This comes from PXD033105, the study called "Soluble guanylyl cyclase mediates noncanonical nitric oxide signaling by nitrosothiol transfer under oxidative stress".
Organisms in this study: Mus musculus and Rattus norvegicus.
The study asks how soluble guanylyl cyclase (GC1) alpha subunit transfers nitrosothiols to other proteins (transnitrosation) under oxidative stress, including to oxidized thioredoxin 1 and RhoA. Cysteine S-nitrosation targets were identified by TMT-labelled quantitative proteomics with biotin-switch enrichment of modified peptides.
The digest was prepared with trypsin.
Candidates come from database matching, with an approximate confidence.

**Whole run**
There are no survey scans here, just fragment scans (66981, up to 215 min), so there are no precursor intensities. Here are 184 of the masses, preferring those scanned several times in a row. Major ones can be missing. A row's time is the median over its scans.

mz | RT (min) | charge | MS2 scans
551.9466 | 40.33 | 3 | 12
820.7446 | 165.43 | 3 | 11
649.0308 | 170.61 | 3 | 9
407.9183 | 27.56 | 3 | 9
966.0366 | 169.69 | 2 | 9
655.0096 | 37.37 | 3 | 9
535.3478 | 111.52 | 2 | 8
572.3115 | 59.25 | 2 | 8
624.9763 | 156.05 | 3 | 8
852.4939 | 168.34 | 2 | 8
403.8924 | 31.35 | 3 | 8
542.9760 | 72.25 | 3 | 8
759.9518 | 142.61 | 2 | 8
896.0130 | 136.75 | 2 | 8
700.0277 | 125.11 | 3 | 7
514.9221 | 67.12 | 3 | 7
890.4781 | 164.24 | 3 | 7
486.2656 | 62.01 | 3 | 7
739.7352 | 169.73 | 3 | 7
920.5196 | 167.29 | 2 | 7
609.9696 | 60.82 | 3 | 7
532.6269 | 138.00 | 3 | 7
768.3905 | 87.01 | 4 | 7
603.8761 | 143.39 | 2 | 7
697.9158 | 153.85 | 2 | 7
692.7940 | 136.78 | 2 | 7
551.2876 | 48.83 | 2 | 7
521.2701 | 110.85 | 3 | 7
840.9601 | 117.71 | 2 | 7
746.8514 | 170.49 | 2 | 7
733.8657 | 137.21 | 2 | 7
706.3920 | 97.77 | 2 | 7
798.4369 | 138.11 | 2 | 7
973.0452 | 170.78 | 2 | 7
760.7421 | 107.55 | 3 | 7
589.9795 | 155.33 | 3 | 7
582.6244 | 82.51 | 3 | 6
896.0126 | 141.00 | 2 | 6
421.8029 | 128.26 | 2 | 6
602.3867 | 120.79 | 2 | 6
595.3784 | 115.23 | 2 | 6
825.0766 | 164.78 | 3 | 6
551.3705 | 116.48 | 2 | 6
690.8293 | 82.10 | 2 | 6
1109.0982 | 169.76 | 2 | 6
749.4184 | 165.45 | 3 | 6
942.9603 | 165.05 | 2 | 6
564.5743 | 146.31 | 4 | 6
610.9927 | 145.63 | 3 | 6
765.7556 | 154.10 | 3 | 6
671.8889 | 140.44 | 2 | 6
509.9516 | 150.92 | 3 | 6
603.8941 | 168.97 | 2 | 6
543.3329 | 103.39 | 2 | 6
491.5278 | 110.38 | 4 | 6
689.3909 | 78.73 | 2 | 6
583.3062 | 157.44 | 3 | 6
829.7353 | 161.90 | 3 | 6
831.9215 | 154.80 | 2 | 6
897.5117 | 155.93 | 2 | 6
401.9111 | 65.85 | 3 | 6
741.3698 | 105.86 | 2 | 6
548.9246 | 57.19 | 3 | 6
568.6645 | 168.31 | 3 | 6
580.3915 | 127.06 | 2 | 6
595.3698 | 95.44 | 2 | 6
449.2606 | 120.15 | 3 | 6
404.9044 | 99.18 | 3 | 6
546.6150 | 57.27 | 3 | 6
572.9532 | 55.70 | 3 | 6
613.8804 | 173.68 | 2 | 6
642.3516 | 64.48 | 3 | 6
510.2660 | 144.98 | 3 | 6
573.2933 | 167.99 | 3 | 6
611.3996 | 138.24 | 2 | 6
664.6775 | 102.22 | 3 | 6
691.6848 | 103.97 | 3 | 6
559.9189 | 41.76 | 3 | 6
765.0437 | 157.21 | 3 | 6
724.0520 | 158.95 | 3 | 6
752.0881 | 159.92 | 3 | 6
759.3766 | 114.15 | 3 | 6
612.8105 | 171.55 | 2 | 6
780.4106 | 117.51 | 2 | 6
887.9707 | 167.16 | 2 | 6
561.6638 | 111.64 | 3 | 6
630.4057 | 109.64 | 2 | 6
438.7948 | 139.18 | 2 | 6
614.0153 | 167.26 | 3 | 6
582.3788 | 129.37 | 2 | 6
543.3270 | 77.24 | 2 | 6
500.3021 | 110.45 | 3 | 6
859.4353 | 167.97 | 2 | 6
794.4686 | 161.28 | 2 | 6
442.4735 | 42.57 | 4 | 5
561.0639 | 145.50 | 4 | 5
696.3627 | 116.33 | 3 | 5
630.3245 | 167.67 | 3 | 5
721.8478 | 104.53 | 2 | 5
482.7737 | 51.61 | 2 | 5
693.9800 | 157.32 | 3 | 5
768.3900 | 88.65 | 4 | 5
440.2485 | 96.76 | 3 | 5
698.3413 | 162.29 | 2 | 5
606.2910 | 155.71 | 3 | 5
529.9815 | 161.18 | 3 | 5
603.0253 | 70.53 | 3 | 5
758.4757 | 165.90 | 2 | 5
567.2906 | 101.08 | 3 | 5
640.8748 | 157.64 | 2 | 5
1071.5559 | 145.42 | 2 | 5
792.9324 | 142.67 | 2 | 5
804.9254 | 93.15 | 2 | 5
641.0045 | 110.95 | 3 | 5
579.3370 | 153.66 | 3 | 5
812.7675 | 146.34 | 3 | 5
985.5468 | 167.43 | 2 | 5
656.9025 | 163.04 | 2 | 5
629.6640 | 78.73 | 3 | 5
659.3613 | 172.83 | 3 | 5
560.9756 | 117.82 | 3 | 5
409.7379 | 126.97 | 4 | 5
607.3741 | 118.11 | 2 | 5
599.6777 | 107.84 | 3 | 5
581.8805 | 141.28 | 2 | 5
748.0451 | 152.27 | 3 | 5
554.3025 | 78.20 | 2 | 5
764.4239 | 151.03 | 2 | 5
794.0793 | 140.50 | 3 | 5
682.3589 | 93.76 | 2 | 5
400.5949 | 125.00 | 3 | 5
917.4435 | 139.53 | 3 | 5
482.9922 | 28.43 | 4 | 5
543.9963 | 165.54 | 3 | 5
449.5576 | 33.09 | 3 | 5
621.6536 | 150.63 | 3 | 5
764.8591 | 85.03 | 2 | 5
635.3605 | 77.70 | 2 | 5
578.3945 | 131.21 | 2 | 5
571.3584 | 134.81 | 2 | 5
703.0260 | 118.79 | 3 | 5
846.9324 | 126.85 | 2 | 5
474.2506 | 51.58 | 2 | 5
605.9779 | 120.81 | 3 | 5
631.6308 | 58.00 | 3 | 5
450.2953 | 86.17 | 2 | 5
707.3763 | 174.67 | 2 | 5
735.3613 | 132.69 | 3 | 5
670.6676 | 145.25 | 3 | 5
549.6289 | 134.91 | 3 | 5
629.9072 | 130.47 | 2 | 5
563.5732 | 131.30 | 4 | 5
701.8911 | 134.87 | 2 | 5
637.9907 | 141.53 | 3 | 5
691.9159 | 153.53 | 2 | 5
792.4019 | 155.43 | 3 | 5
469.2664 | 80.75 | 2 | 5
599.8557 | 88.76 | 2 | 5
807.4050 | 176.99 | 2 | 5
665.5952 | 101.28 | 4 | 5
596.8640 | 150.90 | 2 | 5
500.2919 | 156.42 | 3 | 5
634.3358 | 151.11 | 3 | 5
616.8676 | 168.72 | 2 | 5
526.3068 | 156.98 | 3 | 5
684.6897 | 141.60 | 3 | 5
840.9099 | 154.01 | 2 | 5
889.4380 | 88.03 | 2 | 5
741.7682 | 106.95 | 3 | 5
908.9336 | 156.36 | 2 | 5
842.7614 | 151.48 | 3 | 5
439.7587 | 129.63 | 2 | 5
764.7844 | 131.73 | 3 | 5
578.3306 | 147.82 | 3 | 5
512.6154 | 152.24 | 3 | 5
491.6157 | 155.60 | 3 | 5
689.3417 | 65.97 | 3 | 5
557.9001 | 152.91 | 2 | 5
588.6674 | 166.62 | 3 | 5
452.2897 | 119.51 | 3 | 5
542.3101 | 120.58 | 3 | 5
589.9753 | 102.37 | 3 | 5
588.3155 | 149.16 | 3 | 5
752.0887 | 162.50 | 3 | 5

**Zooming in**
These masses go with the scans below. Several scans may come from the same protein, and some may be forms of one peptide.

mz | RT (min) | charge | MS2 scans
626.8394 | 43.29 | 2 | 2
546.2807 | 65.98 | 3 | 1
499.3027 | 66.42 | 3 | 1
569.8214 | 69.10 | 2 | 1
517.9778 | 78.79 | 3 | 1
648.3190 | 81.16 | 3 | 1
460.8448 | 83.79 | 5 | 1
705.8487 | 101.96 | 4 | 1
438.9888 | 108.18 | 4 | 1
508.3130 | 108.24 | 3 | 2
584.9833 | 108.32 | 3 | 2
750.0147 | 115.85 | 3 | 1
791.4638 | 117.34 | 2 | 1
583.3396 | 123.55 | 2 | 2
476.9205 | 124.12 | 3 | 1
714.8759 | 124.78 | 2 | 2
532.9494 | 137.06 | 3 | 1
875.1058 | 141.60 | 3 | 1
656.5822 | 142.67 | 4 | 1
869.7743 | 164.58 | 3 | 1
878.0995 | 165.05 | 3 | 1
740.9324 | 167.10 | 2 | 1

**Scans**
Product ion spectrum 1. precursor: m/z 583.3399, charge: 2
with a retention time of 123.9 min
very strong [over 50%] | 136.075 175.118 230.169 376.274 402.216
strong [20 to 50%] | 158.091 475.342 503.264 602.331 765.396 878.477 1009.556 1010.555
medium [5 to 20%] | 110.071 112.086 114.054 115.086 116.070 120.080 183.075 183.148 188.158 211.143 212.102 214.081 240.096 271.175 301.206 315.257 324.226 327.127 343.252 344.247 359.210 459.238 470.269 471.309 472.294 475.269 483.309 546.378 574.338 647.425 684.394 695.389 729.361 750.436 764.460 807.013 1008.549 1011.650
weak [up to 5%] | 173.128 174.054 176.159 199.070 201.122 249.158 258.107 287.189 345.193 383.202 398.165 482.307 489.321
Fragment ions: y1 = 175.118, y6 = 764.460, b1 = 287.189, b2 = 402.216, b3 = 503.264, b4 = 602.331, b5 = 765.396, b6 = 878.477, y1-NH3 = 158.091, y2-NH3 = 271.175, a3 = 475.269, parent-H2O 2+ = 574.338, Imm-R-NH3 = 112.086, Imm-Y = 136.075, cleaved tag = 230.169
Peptide: (tmt)-GDTVYILR
Est. probability: 85%

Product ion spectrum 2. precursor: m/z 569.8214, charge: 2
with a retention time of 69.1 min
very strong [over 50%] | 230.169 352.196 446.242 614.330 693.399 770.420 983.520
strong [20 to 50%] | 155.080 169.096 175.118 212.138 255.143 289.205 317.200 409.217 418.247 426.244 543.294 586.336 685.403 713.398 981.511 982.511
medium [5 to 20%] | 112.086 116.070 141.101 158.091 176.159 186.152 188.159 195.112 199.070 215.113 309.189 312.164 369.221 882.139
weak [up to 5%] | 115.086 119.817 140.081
Fragment ions: y1 = 175.118, y3 = 369.221, y4 = 426.244, y7 = 693.399, b1 = 317.200, b2 = 446.242, b3 = 543.294, b4 = 614.330, b5 = 713.398, b6 = 770.420, y1-NH3 = 158.091, y2-NH3 = 255.143, y3-NH3 = 352.196, y4-NH3 = 409.217, a1 = 289.205, a2 = 418.247, a4 = 586.336, a5 = 685.403, internal-PA-CO = 141.101, internal-GP = 155.080, internal-PA = 169.096, internal-PP = 195.112, Imm-R-NH3 = 112.086, cleaved tag = 230.169
Peptide: (tmt)-SEPAVGPPR
Est. probability: 99%

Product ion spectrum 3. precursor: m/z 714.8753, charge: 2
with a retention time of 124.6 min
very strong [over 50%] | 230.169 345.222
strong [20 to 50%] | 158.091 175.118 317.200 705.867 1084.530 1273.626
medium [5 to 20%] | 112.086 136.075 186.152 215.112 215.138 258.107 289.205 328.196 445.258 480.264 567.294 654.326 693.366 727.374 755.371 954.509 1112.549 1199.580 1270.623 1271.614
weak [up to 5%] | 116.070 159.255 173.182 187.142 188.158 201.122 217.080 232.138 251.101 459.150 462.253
Fragment ions: y1 = 175.118, y2 = 232.138, y3 = 345.222, y10 = 1112.549, b1 = 317.200, b2 = 480.264, b3 = 567.294, b4 = 654.326, b5 = 755.371, b8 = 1084.530, y1-NH3 = 158.091, y2-NH3 = 215.112, y3-NH3 = 328.196, b2-H2O = 462.253, a1 = 289.205, a5 = 727.374, parent-H2O 2+ = 705.867, internal-TL-CO = 187.142, internal-TL = 215.138, internal-TD = 217.080, internal-YS = 251.101, Imm-R-NH3 = 112.086, Imm-Y = 136.075, cleaved tag = 230.169
Peptide: (tmt)-SYSSTLTDLGR
Est. probability: 99%

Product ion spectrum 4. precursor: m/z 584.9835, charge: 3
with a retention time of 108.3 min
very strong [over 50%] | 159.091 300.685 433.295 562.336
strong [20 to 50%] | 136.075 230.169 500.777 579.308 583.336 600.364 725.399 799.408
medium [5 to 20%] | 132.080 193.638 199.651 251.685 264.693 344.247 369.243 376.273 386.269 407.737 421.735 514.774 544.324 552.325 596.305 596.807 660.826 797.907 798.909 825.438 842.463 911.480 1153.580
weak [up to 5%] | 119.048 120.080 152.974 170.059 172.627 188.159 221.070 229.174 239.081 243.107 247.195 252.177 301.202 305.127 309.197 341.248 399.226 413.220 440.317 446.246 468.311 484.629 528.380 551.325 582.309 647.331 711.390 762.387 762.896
Fragment ions: y1 = 376.273, y2 = 433.295, y3 = 562.336, y4 = 725.399, y5 = 911.480, y7 = 1153.580, b1 = 386.269, b1 2+ = 193.638, b3 = 600.364, b3 2+ = 300.685, b5 = 842.463, b5 2+ = 421.735, b6 2+ = 514.774, b7 2+ = 596.305, b8 2+ = 660.826, y3-H2O = 544.324, b2-NH3 = 468.311, b3-NH3 = 583.336, b4-NH3 = 711.390, b5-NH3 = 825.438, b5-NH3 2+ = 413.220, parent-NH3 3+ = 579.308, internal-QN = 243.107, Imm-Y = 136.075, Imm-W = 159.091, cleaved tag = 230.169, b7 2+ iso1 = 596.807
Peptide: (tmt)-RVDQNWYEGK(tmt)
Est. probability: 99%

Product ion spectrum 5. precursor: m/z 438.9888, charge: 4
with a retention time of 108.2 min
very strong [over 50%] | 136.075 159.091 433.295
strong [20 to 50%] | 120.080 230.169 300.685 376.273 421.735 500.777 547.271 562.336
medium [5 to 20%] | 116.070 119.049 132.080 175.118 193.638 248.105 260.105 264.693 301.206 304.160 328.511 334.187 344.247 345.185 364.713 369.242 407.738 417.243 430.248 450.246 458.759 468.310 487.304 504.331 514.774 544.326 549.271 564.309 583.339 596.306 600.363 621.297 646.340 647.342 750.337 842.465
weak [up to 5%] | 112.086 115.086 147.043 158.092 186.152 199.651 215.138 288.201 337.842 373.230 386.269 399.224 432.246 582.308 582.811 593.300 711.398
The same neutral mass as scan 4, at another charge and at about the same time. Shared peaks include scan 4's b3 2+, b5, b5 2+, b6 2+, b7 2+, y1, y2 and y3.
Fragment ions: y1 = 376.273, y2 = 433.295, y3 = 562.336, b1 = 386.269, b1 2+ = 193.638, b3 = 600.363, b3 2+ = 300.685, b4 2+ = 364.713, b5 = 842.465, b5 2+ = 421.735, b6 2+ = 514.774, b7 2+ = 596.306, y3-H2O = 544.326, b2-NH3 = 468.310, b3-NH3 = 583.339, b4-NH3 = 711.398, Imm-R-NH3 = 112.086, Imm-Y = 136.075, Imm-W = 159.091, cleaved tag = 230.169
Peptide: (tmt)-RVDQNWYEGK(tmt)
Est. probability: 99%

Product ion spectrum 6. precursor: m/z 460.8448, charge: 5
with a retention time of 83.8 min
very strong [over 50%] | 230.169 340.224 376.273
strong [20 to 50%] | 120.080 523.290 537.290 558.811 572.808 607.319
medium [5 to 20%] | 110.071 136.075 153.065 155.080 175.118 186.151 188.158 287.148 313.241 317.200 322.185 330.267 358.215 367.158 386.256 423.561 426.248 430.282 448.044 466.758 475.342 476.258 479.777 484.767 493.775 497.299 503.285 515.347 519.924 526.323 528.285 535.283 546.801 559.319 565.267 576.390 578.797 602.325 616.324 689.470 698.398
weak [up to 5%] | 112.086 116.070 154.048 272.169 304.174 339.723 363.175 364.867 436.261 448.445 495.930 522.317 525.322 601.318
Fragment ions: y1 = 376.273, y3 2+ = 340.224, y5 2+ = 426.248, y7 2+ = 535.283, y8 2+ = 578.797, b1 = 317.200, b2 = 430.282, b3 = 559.319, b4 2+ = 358.215, b7 2+ = 493.775, b8 2+ = 537.290, b9 2+ = 572.808, b10 2+ = 616.324, y2-NH3 = 515.347, y7-CH4SO 2+ = 503.285, y8-CH4SO 2+ = 546.801, b4-NH3 = 698.398, b7-H2O 2+ = 484.767, b8-H2O 2+ = 528.285, b10-H2O 2+ = 607.319, parent-CH4SO 5+ = 448.044, internal-FR = 304.174, Imm-R-NH3 = 112.086, Imm-F = 120.080, cleaved tag = 230.169
Peptide: (tmt)-SLERPSSSASM(ox)AGDFRK(tmt)
Est. probability: 99%

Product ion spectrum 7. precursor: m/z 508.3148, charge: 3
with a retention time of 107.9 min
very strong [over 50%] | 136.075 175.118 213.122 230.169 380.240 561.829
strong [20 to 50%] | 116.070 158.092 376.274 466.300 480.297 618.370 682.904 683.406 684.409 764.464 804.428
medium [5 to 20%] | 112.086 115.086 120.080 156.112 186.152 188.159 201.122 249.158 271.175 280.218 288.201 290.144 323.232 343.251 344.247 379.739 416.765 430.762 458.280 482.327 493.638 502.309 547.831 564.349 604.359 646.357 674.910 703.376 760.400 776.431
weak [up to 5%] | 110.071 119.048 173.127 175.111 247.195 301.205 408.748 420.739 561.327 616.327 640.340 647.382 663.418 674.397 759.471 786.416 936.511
Compared with scan 1, the neutral mass is about 357.26 Da heavier. Shared peaks include scan 1's y1 and y6. Shifted by that mass: that scan's b2 to 759.471 (b3 here).
Fragment ions: y1 = 175.118, y2 = 288.201, y4 = 564.349, y5 = 663.418, y6 = 764.464, y8 = 936.511, b3 = 759.471, b3 2+ = 380.240, b4 2+ = 430.762, b5 2+ = 480.297, b6 2+ = 561.829, b7 2+ = 618.370, b8 2+ = 674.910, y1-NH3 = 158.092, y2-NH3 = 271.175, parent-H2O 3+ = 502.309, internal-TV-CO = 173.127, internal-TV = 201.122, Imm-R-NH3 = 112.086, Imm-Y = 136.075, cleaved tag = 230.169
Peptide: (tmt)-K(tmt)GDTVYILR
Est. probability: 99%

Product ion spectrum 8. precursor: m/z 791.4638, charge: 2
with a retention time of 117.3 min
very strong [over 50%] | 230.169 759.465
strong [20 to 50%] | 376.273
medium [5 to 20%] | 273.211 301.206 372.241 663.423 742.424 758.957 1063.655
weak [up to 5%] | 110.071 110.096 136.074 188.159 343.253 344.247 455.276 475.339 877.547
Fragment ions: y1 = 376.273, y2 = 475.339, y4 = 663.423, y6 = 877.547, y8 = 1063.655, b1 = 301.206, b2 = 372.241, y5-NH3 = 759.465, b3-CH4SO = 455.276, b6-CH4SO = 742.424, a1 = 273.211, a2 = 344.247, cleaved tag = 230.169
Peptide: (tmt)-AAM(ox)SVTLTSVK(tmt)
Est. probability: 99%

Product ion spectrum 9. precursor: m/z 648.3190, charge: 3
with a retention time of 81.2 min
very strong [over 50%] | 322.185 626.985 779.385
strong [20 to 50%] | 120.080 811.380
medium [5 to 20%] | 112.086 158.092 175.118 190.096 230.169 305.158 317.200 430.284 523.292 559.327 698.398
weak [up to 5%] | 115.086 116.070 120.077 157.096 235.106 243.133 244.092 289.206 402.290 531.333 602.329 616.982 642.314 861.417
Relative to scan 6, the neutral mass is about 357.25 Da lighter. The peaks in common include that scan's b1, b2 and b3.
Fragment ions: y1 = 175.118, y2 = 322.185, b1 = 317.200, b2 = 430.284, b3 = 559.327, b14 2+ = 811.380, y1-NH3 = 158.092, y2-NH3 = 305.158, b4-NH3 = 698.398, a1 = 289.206, a2 = 402.290, a3 = 531.333, parent-CH4SO 3+ = 626.985, parent-H2O 3+ = 642.314, internal-LE = 243.133, internal-AGD = 244.092, Imm-R-NH3 = 112.086, Imm-F = 120.080, cleaved tag = 230.169
Peptide: (tmt)-SLERPSSSASM(ox)AGDFR
Est. probability: 75%

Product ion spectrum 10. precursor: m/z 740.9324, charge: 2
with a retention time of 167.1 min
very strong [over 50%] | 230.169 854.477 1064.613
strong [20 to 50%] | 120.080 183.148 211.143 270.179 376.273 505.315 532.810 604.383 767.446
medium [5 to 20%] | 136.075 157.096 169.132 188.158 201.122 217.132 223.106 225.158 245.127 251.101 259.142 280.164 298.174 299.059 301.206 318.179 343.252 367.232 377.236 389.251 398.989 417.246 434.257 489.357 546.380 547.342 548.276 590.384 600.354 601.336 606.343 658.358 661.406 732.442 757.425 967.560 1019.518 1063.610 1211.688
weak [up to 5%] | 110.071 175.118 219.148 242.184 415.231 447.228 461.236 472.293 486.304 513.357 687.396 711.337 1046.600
Fragment ions: y1 = 376.273, y2 = 505.315, y3 = 604.383, y4 = 767.446, y5 = 854.477, y6 = 967.560, y7 = 1064.613, y7 2+ = 532.810, y8 = 1211.688, y8 2+ = 606.343, b2 = 157.096, b3 = 270.179, b4 = 417.246, y7-H2O = 1046.600, a3 = 242.184, a4 = 389.251, internal-PI-CO = 183.148, internal-IS = 201.122, internal-PI = 211.143, internal-FP-CO = 217.132, internal-SY-CO = 223.106, internal-FP = 245.127, internal-SY = 251.101, internal-PIS-H2O = 280.164, internal-PIS = 298.174, internal-GIF = 318.179, internal-GIFP = 415.231, internal-PISY = 461.236, Imm-F = 120.080, Imm-Y = 136.075, cleaved tag = 230.169
Peptide: VGIFPISYVEK(tmt)
Est. probability: 99%

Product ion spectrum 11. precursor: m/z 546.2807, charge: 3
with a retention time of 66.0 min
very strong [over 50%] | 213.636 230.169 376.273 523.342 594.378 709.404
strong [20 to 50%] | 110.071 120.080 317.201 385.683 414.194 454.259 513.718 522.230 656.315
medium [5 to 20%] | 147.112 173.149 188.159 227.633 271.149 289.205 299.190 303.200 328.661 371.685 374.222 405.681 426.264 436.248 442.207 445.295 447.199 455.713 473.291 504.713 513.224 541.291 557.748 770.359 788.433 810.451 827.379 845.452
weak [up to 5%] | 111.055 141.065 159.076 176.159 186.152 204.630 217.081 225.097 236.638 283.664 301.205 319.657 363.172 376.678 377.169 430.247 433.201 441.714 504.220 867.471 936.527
Fragment ions: y1 = 376.273, y2 = 523.342, y3 = 594.378, y4 = 709.404, y5 = 810.451, y6 = 867.471, b1 = 317.201, b2 = 454.259, b2 2+ = 227.633, b3 = 541.291, b3 2+ = 271.149, b4 = 656.315, b4 2+ = 328.661, b5 = 770.359, b5 2+ = 385.683, b6 = 827.379, b6 2+ = 414.194, b8 2+ = 522.230, b9 2+ = 557.748, b2-H2O = 436.248, b4-H2O 2+ = 319.657, b5-H2O 2+ = 376.678, b5-NH3 2+ = 377.169, b6-NH3 2+ = 405.681, b7-H2O 2+ = 455.713, b8-H2O 2+ = 513.224, b8-NH3 2+ = 513.718, a1 = 289.205, a2 = 426.264, internal-GT-H2O = 141.065, internal-GT = 159.076, internal-TD = 217.081, internal-HS = 225.097, Imm-H = 110.071, Imm-F = 120.080, cleaved tag = 230.169
Peptide: (tmt)-SHSDNGTDAFK(tmt)
Est. probability: 99%

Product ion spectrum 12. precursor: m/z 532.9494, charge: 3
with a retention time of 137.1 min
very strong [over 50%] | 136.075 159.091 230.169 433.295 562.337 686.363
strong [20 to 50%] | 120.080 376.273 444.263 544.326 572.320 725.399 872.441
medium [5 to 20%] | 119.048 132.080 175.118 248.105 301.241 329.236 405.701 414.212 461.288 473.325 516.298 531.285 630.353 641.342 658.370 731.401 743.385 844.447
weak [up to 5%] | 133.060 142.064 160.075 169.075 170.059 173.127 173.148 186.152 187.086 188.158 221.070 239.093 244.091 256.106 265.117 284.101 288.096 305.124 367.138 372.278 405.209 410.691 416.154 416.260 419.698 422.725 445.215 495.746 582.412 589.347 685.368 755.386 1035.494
Relative to scan 5, the neutral mass is about 156.10 Da lighter. Shared peaks include scan 5's y1, y2 and y3. Moved by the same mass: that scan's b3 to 444.263 (b2 here), b5 to 686.363 (b4 here).
Fragment ions: y1 = 376.273, y2 = 433.295, y3 = 562.337, y4 = 725.399, b1 = 329.236, b2 = 444.263, b3 = 572.320, b4 = 686.363, b5 = 872.441, b6 = 1035.494, a1 = 301.241, a3 = 544.326, a4 = 658.370, a5 = 844.447, internal-DQ = 244.091, Imm-Y = 136.075, Imm-W = 159.091, cleaved tag = 230.169
Peptide: (tmt)-VDQNWYEGK(tmt)
Est. probability: 99%

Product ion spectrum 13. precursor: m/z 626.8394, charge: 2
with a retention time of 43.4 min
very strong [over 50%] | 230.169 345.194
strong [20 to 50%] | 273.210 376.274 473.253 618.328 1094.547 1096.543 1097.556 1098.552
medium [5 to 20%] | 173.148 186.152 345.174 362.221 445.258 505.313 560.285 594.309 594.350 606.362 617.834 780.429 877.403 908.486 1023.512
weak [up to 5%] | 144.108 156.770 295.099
Fragment ions: y1 = 376.274, y2 = 505.313, y3 = 606.362, y5 = 780.429, y6 = 908.486, b1 = 345.194, b2 = 473.253, b3 = 560.285, b6 = 877.403, a2 = 445.258, parent-H2O 2+ = 617.834, parent-NH3 2+ = 618.328, cleaved tag = 230.169
Peptide: (tmt)-DQSSTEK(tmt)
Est. probability: 99%

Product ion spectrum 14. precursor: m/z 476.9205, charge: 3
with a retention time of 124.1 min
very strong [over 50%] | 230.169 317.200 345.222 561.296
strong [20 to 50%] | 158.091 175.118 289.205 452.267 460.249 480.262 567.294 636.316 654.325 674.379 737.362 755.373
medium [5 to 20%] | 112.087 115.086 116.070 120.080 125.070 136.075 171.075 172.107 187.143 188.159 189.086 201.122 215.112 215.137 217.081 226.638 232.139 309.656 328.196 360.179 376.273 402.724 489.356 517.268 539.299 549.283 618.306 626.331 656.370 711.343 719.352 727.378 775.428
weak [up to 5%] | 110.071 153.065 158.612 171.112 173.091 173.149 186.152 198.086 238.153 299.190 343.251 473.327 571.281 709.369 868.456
Same neutral mass as scan 3, in a different charge state. The peaks in common include that scan's b1, b2, b3, b4, b5, y1, y2 and y3.
Fragment ions: y1 = 175.118, y2 = 232.139, y3 = 345.222, y4 = 460.249, y5 = 561.296, y6 = 674.379, y7 = 775.428, b1 = 317.200, b2 = 480.262, b3 = 567.294, b4 = 654.325, b5 = 755.373, b6 = 868.456, y1-NH3 = 158.091, y2-NH3 = 215.112, y3-NH3 = 328.196, y6-H2O = 656.370, b3-H2O = 549.283, b4-H2O = 636.316, b5-H2O = 737.362, a1 = 289.205, a2 = 452.267, a3 = 539.299, a4 = 626.331, a5 = 727.378, internal-ST-H2O = 171.075, internal-LG = 171.112, internal-TL-CO = 187.143, internal-ST = 189.086, internal-TL = 215.137, internal-TD = 217.081, Imm-R-NH3 = 112.087, Imm-Y = 136.075, cleaved tag = 230.169
Peptide: (tmt)-SYSSTLTDLGR
Est. probability: 99%

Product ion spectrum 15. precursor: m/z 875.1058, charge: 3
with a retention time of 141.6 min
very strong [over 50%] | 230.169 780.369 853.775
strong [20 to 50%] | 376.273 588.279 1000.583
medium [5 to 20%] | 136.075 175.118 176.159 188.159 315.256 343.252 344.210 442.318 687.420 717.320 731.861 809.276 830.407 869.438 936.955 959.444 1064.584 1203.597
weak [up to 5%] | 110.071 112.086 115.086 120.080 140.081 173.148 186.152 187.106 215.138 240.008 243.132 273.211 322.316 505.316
Fragment ions: y1 = 376.273, y2 = 505.316, y7 = 1064.584, b1 = 344.210, b3 = 588.279, b4 = 717.320, b5 = 830.407, b6 = 959.444, b11 2+ = 780.369, b14 2+ = 936.955, y4-CH4SO = 687.420, y7-CH4SO = 1000.583, parent-CH4SO 3+ = 853.775, parent-NH3 3+ = 869.438, Imm-R-NH3 = 112.086, cleaved tag = 230.169
Peptide: (tmt)-NEDELELRESDVVDVM(ox)EK(tmt)
Est. probability: 99%

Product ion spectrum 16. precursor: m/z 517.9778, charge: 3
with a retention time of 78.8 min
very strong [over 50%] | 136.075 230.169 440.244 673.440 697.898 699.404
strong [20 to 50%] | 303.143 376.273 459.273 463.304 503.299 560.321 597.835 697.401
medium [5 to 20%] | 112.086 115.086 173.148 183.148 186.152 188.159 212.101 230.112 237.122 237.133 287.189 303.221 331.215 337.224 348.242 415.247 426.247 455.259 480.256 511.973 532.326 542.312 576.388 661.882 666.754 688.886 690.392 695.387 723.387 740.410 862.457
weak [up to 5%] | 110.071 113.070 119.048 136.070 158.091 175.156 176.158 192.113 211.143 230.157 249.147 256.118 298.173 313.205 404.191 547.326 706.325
Fragment ions: y1 = 376.273, y2 = 463.304, y3 = 576.388, y4 = 673.440, y4 2+ = 337.224, y7 2+ = 547.326, b1 = 331.215, b2 = 459.273, b3 = 560.321, b4 = 723.387, b5 2+ = 440.244, b3-H2O = 542.312, b5-NH3 = 862.457, b6-NH3 2+ = 480.256, a1 = 303.221, a3 = 532.326, a4 = 695.387, parent-H2O 3+ = 511.973, internal-PL-CO = 183.148, internal-PL = 211.143, internal-QT-H2O = 212.101, internal-QT = 230.112, internal-PLS = 298.173, Imm-R-NH3 = 112.086, Imm-Y = 136.075, cleaved tag = 230.169
Peptide: (tmt)-TQTYRPLSK(tmt)
Est. probability: 99%

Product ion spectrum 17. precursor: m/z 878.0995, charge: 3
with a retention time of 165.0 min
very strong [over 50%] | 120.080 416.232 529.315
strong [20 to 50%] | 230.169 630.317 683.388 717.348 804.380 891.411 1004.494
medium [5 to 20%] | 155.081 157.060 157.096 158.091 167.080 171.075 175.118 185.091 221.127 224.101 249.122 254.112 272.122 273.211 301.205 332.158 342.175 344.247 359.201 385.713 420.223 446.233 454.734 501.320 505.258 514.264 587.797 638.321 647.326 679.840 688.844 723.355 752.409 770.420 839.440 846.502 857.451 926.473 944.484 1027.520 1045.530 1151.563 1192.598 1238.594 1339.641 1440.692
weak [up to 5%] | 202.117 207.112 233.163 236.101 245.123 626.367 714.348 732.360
Fragment ions: y1 = 175.118, y3 = 359.201, y4 = 446.233, y6 = 630.317, y7 = 717.348, y8 = 804.380, y9 = 891.411, y10 = 1004.494, y11 = 1151.563, y12 = 1238.594, y13 = 1339.641, y14 = 1440.692, b1 = 301.205, b2 = 416.232, b3 = 529.315, b4 = 626.367, b5 = 683.388, b6 = 770.420, b7 = 857.451, b8 = 944.484, b9 = 1045.530, b10 = 1192.598, y1-NH3 = 158.091, y2-NH3 = 245.123, y3-NH3 = 342.175, b6-H2O = 752.409, b7-H2O = 839.440, b8-H2O = 926.473, b9-H2O = 1027.520, a1 = 273.211, a3 = 501.320, internal-PG = 155.081, internal-SP-CO = 157.096, internal-SP-H2O = 167.080, internal-SP = 185.091, internal-TF-CO = 221.127, internal-TF = 249.122, internal-SSP-H2O = 254.112, internal-SSP = 272.122, Imm-F = 120.080, cleaved tag = 230.169
Peptide: (tmt)-ADLPGSSSTFTTSFISSSPSSPSR
Est. probability: 99%

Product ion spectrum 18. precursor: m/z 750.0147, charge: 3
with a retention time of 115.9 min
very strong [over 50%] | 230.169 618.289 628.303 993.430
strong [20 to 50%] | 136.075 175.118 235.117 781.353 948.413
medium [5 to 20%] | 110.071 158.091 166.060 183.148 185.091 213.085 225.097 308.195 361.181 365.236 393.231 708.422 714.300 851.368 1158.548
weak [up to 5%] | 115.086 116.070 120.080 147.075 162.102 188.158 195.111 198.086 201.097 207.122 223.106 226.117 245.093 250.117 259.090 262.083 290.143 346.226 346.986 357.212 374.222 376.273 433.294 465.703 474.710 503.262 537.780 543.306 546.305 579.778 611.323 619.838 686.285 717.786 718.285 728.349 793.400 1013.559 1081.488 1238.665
Fragment ions: y1 = 175.118, y2 = 290.143, y6 = 714.300, y8 = 948.413, y8 2+ = 474.710, y10 = 1158.548, y10 2+ = 579.778, y11 2+ = 628.303, b2 = 374.222, b3 = 503.262, b4 = 618.289, b5 = 781.353, b7 = 993.430, y1-NH3 = 158.091, y8-H2O 2+ = 465.703, a2 = 346.226, internal-PD-CO = 185.091, internal-PP = 195.111, internal-PH-CO = 207.122, internal-PD = 213.085, internal-HS = 225.097, internal-PH = 235.117, internal-PPL = 308.195, Imm-H = 110.071, Imm-Y = 136.075, cleaved tag = 230.169
Peptide: (tmt)-GSEDYPDPPLPHSYSSDR
Est. probability: 99%

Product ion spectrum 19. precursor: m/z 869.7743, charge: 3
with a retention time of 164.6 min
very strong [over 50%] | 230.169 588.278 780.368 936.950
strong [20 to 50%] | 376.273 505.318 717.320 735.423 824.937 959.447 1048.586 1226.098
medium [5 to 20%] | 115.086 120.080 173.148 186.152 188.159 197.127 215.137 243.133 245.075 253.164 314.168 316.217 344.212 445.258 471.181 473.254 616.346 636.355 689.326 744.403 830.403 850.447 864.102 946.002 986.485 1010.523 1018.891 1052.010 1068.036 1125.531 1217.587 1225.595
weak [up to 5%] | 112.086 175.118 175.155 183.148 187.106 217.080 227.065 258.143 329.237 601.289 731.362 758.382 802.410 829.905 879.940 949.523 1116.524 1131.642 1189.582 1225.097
Against scan 15, this peptide measures about 15.99 Da lighter. Shared peaks include that scan's b3, b4, b5, b6, b11 2+, b14 2+, y1 and y2. Shifted by that mass: that scan's y7 to 1048.586.
Fragment ions: y1 = 376.273, y2 = 505.318, y2 2+ = 253.164, y3 = 636.355, y4 = 735.423, y5 = 850.447, y6 = 949.523, y7 = 1048.586, y12 2+ = 824.937, y14 2+ = 946.002, y15 2+ = 1010.523, y16 2+ = 1068.036, b1 = 344.212, b2 = 473.254, b3 = 588.278, b4 = 717.320, b5 = 830.403, b6 = 959.447, b11 2+ = 780.368, b12 2+ = 829.905, b14 2+ = 936.950, b15 2+ = 986.485, b16 2+ = 1052.010, b17 2+ = 1116.524, a1 = 316.217, a2 = 445.258, a4 = 689.326, a5 = 802.410, parent-NH3 3+ = 864.102, internal-EL-CO = 215.137, internal-ES = 217.080, internal-ED-H2O = 227.065, internal-EL = 243.133, internal-ED = 245.075, internal-DVV = 314.168, Imm-R-NH3 = 112.086, cleaved tag = 230.169
Peptide: (tmt)-NEDELELRESDVVDVMEK(tmt)
Est. probability: 99%

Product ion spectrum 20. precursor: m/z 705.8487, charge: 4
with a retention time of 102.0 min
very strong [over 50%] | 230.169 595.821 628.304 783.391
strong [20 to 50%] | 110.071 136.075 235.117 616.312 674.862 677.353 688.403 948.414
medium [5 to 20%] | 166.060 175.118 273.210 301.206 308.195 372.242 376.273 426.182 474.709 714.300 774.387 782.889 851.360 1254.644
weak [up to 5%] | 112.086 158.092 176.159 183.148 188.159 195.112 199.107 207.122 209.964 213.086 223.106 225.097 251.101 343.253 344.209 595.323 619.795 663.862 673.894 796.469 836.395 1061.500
Relative to scan 18, the neutral mass is about 572.34 Da heavier. The peaks in common include scan 18's y1, y6, y8, y8 2+ and y11 2+.
Fragment ions: y1 = 175.118, y6 = 714.300, y7 = 851.360, y7 2+ = 426.182, y8 = 948.414, y8 2+ = 474.709, y9 = 1061.500, y11 2+ = 628.304, b1 = 344.209, b7 2+ = 595.821, b8 2+ = 677.353, b10 2+ = 783.391, y1-NH3 = 158.092, y11-NH3 2+ = 619.795, b10-H2O 2+ = 774.387, internal-PP = 195.112, internal-PH-CO = 207.122, internal-PD = 213.086, internal-SY-CO = 223.106, internal-HS = 225.097, internal-PH = 235.117, internal-SY = 251.101, internal-PPL = 308.195, Imm-H = 110.071, Imm-R-NH3 = 112.086, Imm-Y = 136.075, cleaved tag = 230.169
Peptide: (tmt)-NTK(tmt)GSEDYPDPPLPHSYSSDR
Est. probability: 90%

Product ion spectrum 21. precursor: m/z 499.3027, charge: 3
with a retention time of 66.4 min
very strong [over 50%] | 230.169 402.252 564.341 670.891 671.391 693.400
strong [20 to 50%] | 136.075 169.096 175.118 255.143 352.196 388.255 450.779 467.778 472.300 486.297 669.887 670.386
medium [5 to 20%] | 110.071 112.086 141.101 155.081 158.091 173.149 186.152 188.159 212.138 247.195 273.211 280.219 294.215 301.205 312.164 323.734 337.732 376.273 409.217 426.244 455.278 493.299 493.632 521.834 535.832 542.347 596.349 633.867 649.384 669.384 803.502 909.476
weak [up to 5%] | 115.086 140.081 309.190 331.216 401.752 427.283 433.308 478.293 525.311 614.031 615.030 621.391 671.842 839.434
Compared with scan 2, the neutral mass is about 357.26 Da heavier. Shared peaks include scan 2's y1, y4 and y7. Moved by the same mass: that scan's b2 to 803.502 (b3 here).
Fragment ions: y1 = 175.118, y4 = 426.244, y5 = 525.311, y6 = 596.349, y7 = 693.400, y9 = 909.476, b1 2+ = 294.215, b2 2+ = 337.732, b3 = 803.502, b3 2+ = 402.252, b4 2+ = 450.779, b5 2+ = 486.297, b6 2+ = 535.832, b7 2+ = 564.341, y1-NH3 = 158.091, y2-NH3 = 255.143, y3-NH3 = 352.196, y4-NH3 = 409.217, parent-H2O 3+ = 493.299, parent-NH3 3+ = 493.632, Imm-R-NH3 = 112.086, cleaved tag = 230.169
Peptide: (tmt)-K(tmt)SEPAVGPPR
Est. probability: 99%

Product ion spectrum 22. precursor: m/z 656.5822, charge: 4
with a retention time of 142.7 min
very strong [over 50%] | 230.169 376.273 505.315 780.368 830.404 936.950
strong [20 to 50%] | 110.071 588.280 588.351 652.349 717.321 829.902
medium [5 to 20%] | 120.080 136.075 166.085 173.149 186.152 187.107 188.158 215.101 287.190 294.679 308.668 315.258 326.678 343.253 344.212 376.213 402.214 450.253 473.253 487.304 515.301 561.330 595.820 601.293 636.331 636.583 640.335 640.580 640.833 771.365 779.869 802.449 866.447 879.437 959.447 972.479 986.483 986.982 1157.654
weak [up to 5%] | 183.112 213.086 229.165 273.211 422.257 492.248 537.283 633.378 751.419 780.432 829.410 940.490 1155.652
The same neutral mass as scan 15, in a different charge state. The peaks in common include scan 15's b3, b4, b5, b6, b11 2+, b14 2+, y1 and y2.
Fragment ions: y1 = 376.273, y2 = 505.315, y3 = 652.349, y3 2+ = 326.678, y4 = 751.419, y4 2+ = 376.213, y5 = 866.447, y14 3+ = 636.331, b1 = 344.212, b2 = 473.253, b3 = 588.280, b4 = 717.321, b5 = 830.404, b6 = 959.447, b11 2+ = 780.368, b12 2+ = 829.902, b13 2+ = 879.437, b14 2+ = 936.950, b15 2+ = 986.483, y2-H2O = 487.304, y3-CH4SO = 588.351, y3-CH4SO 2+ = 294.679, y5-CH4SO = 802.449, b11-H2O 2+ = 771.365, parent-CH4SO 4+ = 640.580, internal-DV-CO = 187.107, internal-DV = 215.101, cleaved tag = 230.169, parent-CH4SO 4+ iso1 = 640.833, b15 2+ iso1 = 986.982
Peptide: (tmt)-NEDELELRESDVVDVM(ox)EK(tmt)
Est. probability: 99%

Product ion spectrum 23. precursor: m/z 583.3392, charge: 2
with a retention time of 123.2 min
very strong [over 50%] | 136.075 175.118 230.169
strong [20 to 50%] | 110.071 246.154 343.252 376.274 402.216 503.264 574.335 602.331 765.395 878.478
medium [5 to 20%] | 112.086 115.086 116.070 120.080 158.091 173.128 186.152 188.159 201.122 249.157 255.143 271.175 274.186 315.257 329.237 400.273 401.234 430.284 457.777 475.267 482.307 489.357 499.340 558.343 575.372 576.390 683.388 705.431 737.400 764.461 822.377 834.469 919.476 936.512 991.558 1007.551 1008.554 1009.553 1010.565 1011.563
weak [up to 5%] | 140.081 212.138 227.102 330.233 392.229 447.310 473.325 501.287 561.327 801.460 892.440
Same precursor as scan 1. Recurring here: scan 1's b2, b3, b4, b5, b6, y1 and y6.
Fragment ions: y1 = 175.118, y6 = 764.461, b2 = 402.216, b3 = 503.264, b4 = 602.331, b5 = 765.395, b6 = 878.478, b7 = 991.558, y1-NH3 = 158.091, y2-NH3 = 271.175, a3 = 475.267, a5 = 737.400, parent-H2O 2+ = 574.335, Imm-R-NH3 = 112.086, Imm-Y = 136.075, cleaved tag = 230.169
Peptide: (tmt)-GDTVYILR
Est. probability: 80%

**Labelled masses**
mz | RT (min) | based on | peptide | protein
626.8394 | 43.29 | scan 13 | (tmt)-DQSSTEK(tmt) | Sorbs2
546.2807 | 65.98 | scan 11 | (tmt)-SHSDNGTDAFK(tmt) | Sorbs2
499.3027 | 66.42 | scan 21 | (tmt)-K(tmt)SEPAVGPPR | Sorbs2
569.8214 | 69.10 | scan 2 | (tmt)-SEPAVGPPR | Sorbs2
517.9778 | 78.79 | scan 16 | (tmt)-TQTYRPLSK(tmt) | Sorbs2
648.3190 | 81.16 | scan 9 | (tmt)-SLERPSSSASM(ox)AGDFR (uncertain) | Sorbs2, if the peptide is right
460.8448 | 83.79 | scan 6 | (tmt)-SLERPSSSASM(ox)AGDFRK(tmt) | Sorbs2
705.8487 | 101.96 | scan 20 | (tmt)-NTK(tmt)GSEDYPDPPLPHSYSSDR | Sorbs2
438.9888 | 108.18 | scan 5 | (tmt)-RVDQNWYEGK(tmt) | Sorbs2
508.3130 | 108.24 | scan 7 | (tmt)-K(tmt)GDTVYILR | Sorbs2
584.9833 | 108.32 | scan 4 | (tmt)-RVDQNWYEGK(tmt) | Sorbs2
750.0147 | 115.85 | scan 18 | (tmt)-GSEDYPDPPLPHSYSSDR | Sorbs2
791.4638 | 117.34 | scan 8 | (tmt)-AAM(ox)SVTLTSVK(tmt) | Sorbs2
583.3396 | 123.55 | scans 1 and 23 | (tmt)-GDTVYILR | Sorbs2
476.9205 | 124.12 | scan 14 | (tmt)-SYSSTLTDLGR | Sorbs2
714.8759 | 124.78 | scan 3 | (tmt)-SYSSTLTDLGR | Sorbs2
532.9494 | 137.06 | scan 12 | (tmt)-VDQNWYEGK(tmt) | Sorbs2
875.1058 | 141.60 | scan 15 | (tmt)-NEDELELRESDVVDVM(ox)EK(tmt) | Sorbs2
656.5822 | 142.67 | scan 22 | (tmt)-NEDELELRESDVVDVM(ox)EK(tmt) | Sorbs2
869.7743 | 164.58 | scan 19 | (tmt)-NEDELELRESDVVDVMEK(tmt) | Sorbs2
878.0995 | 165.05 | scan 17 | (tmt)-ADLPGSSSTFTTSFISSSPSSPSR | Sorbs2
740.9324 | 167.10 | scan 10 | VGIFPISYVEK(tmt) | Sorbs2

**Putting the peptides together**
- Scans 1, 2, 3, 4, 5, 6, 7, 8, 10, 11, 12, 13, 14, 15, 16, 17, 18, 19, 20, 21 and 22: 17 peptides of Sorbin and SH3 domain-containing protein 2 (Sorbs2, O35413, Rattus norvegicus). These scans cover residues 13-23, 243-262, 279-285, 334-350, 353-362, 377-400, 936-946, 982-990, 1005-1015, 1066-1075, 1096-1116 and 1152-1169 of its 1196 residues. Scans 9 and 23 may belong here too.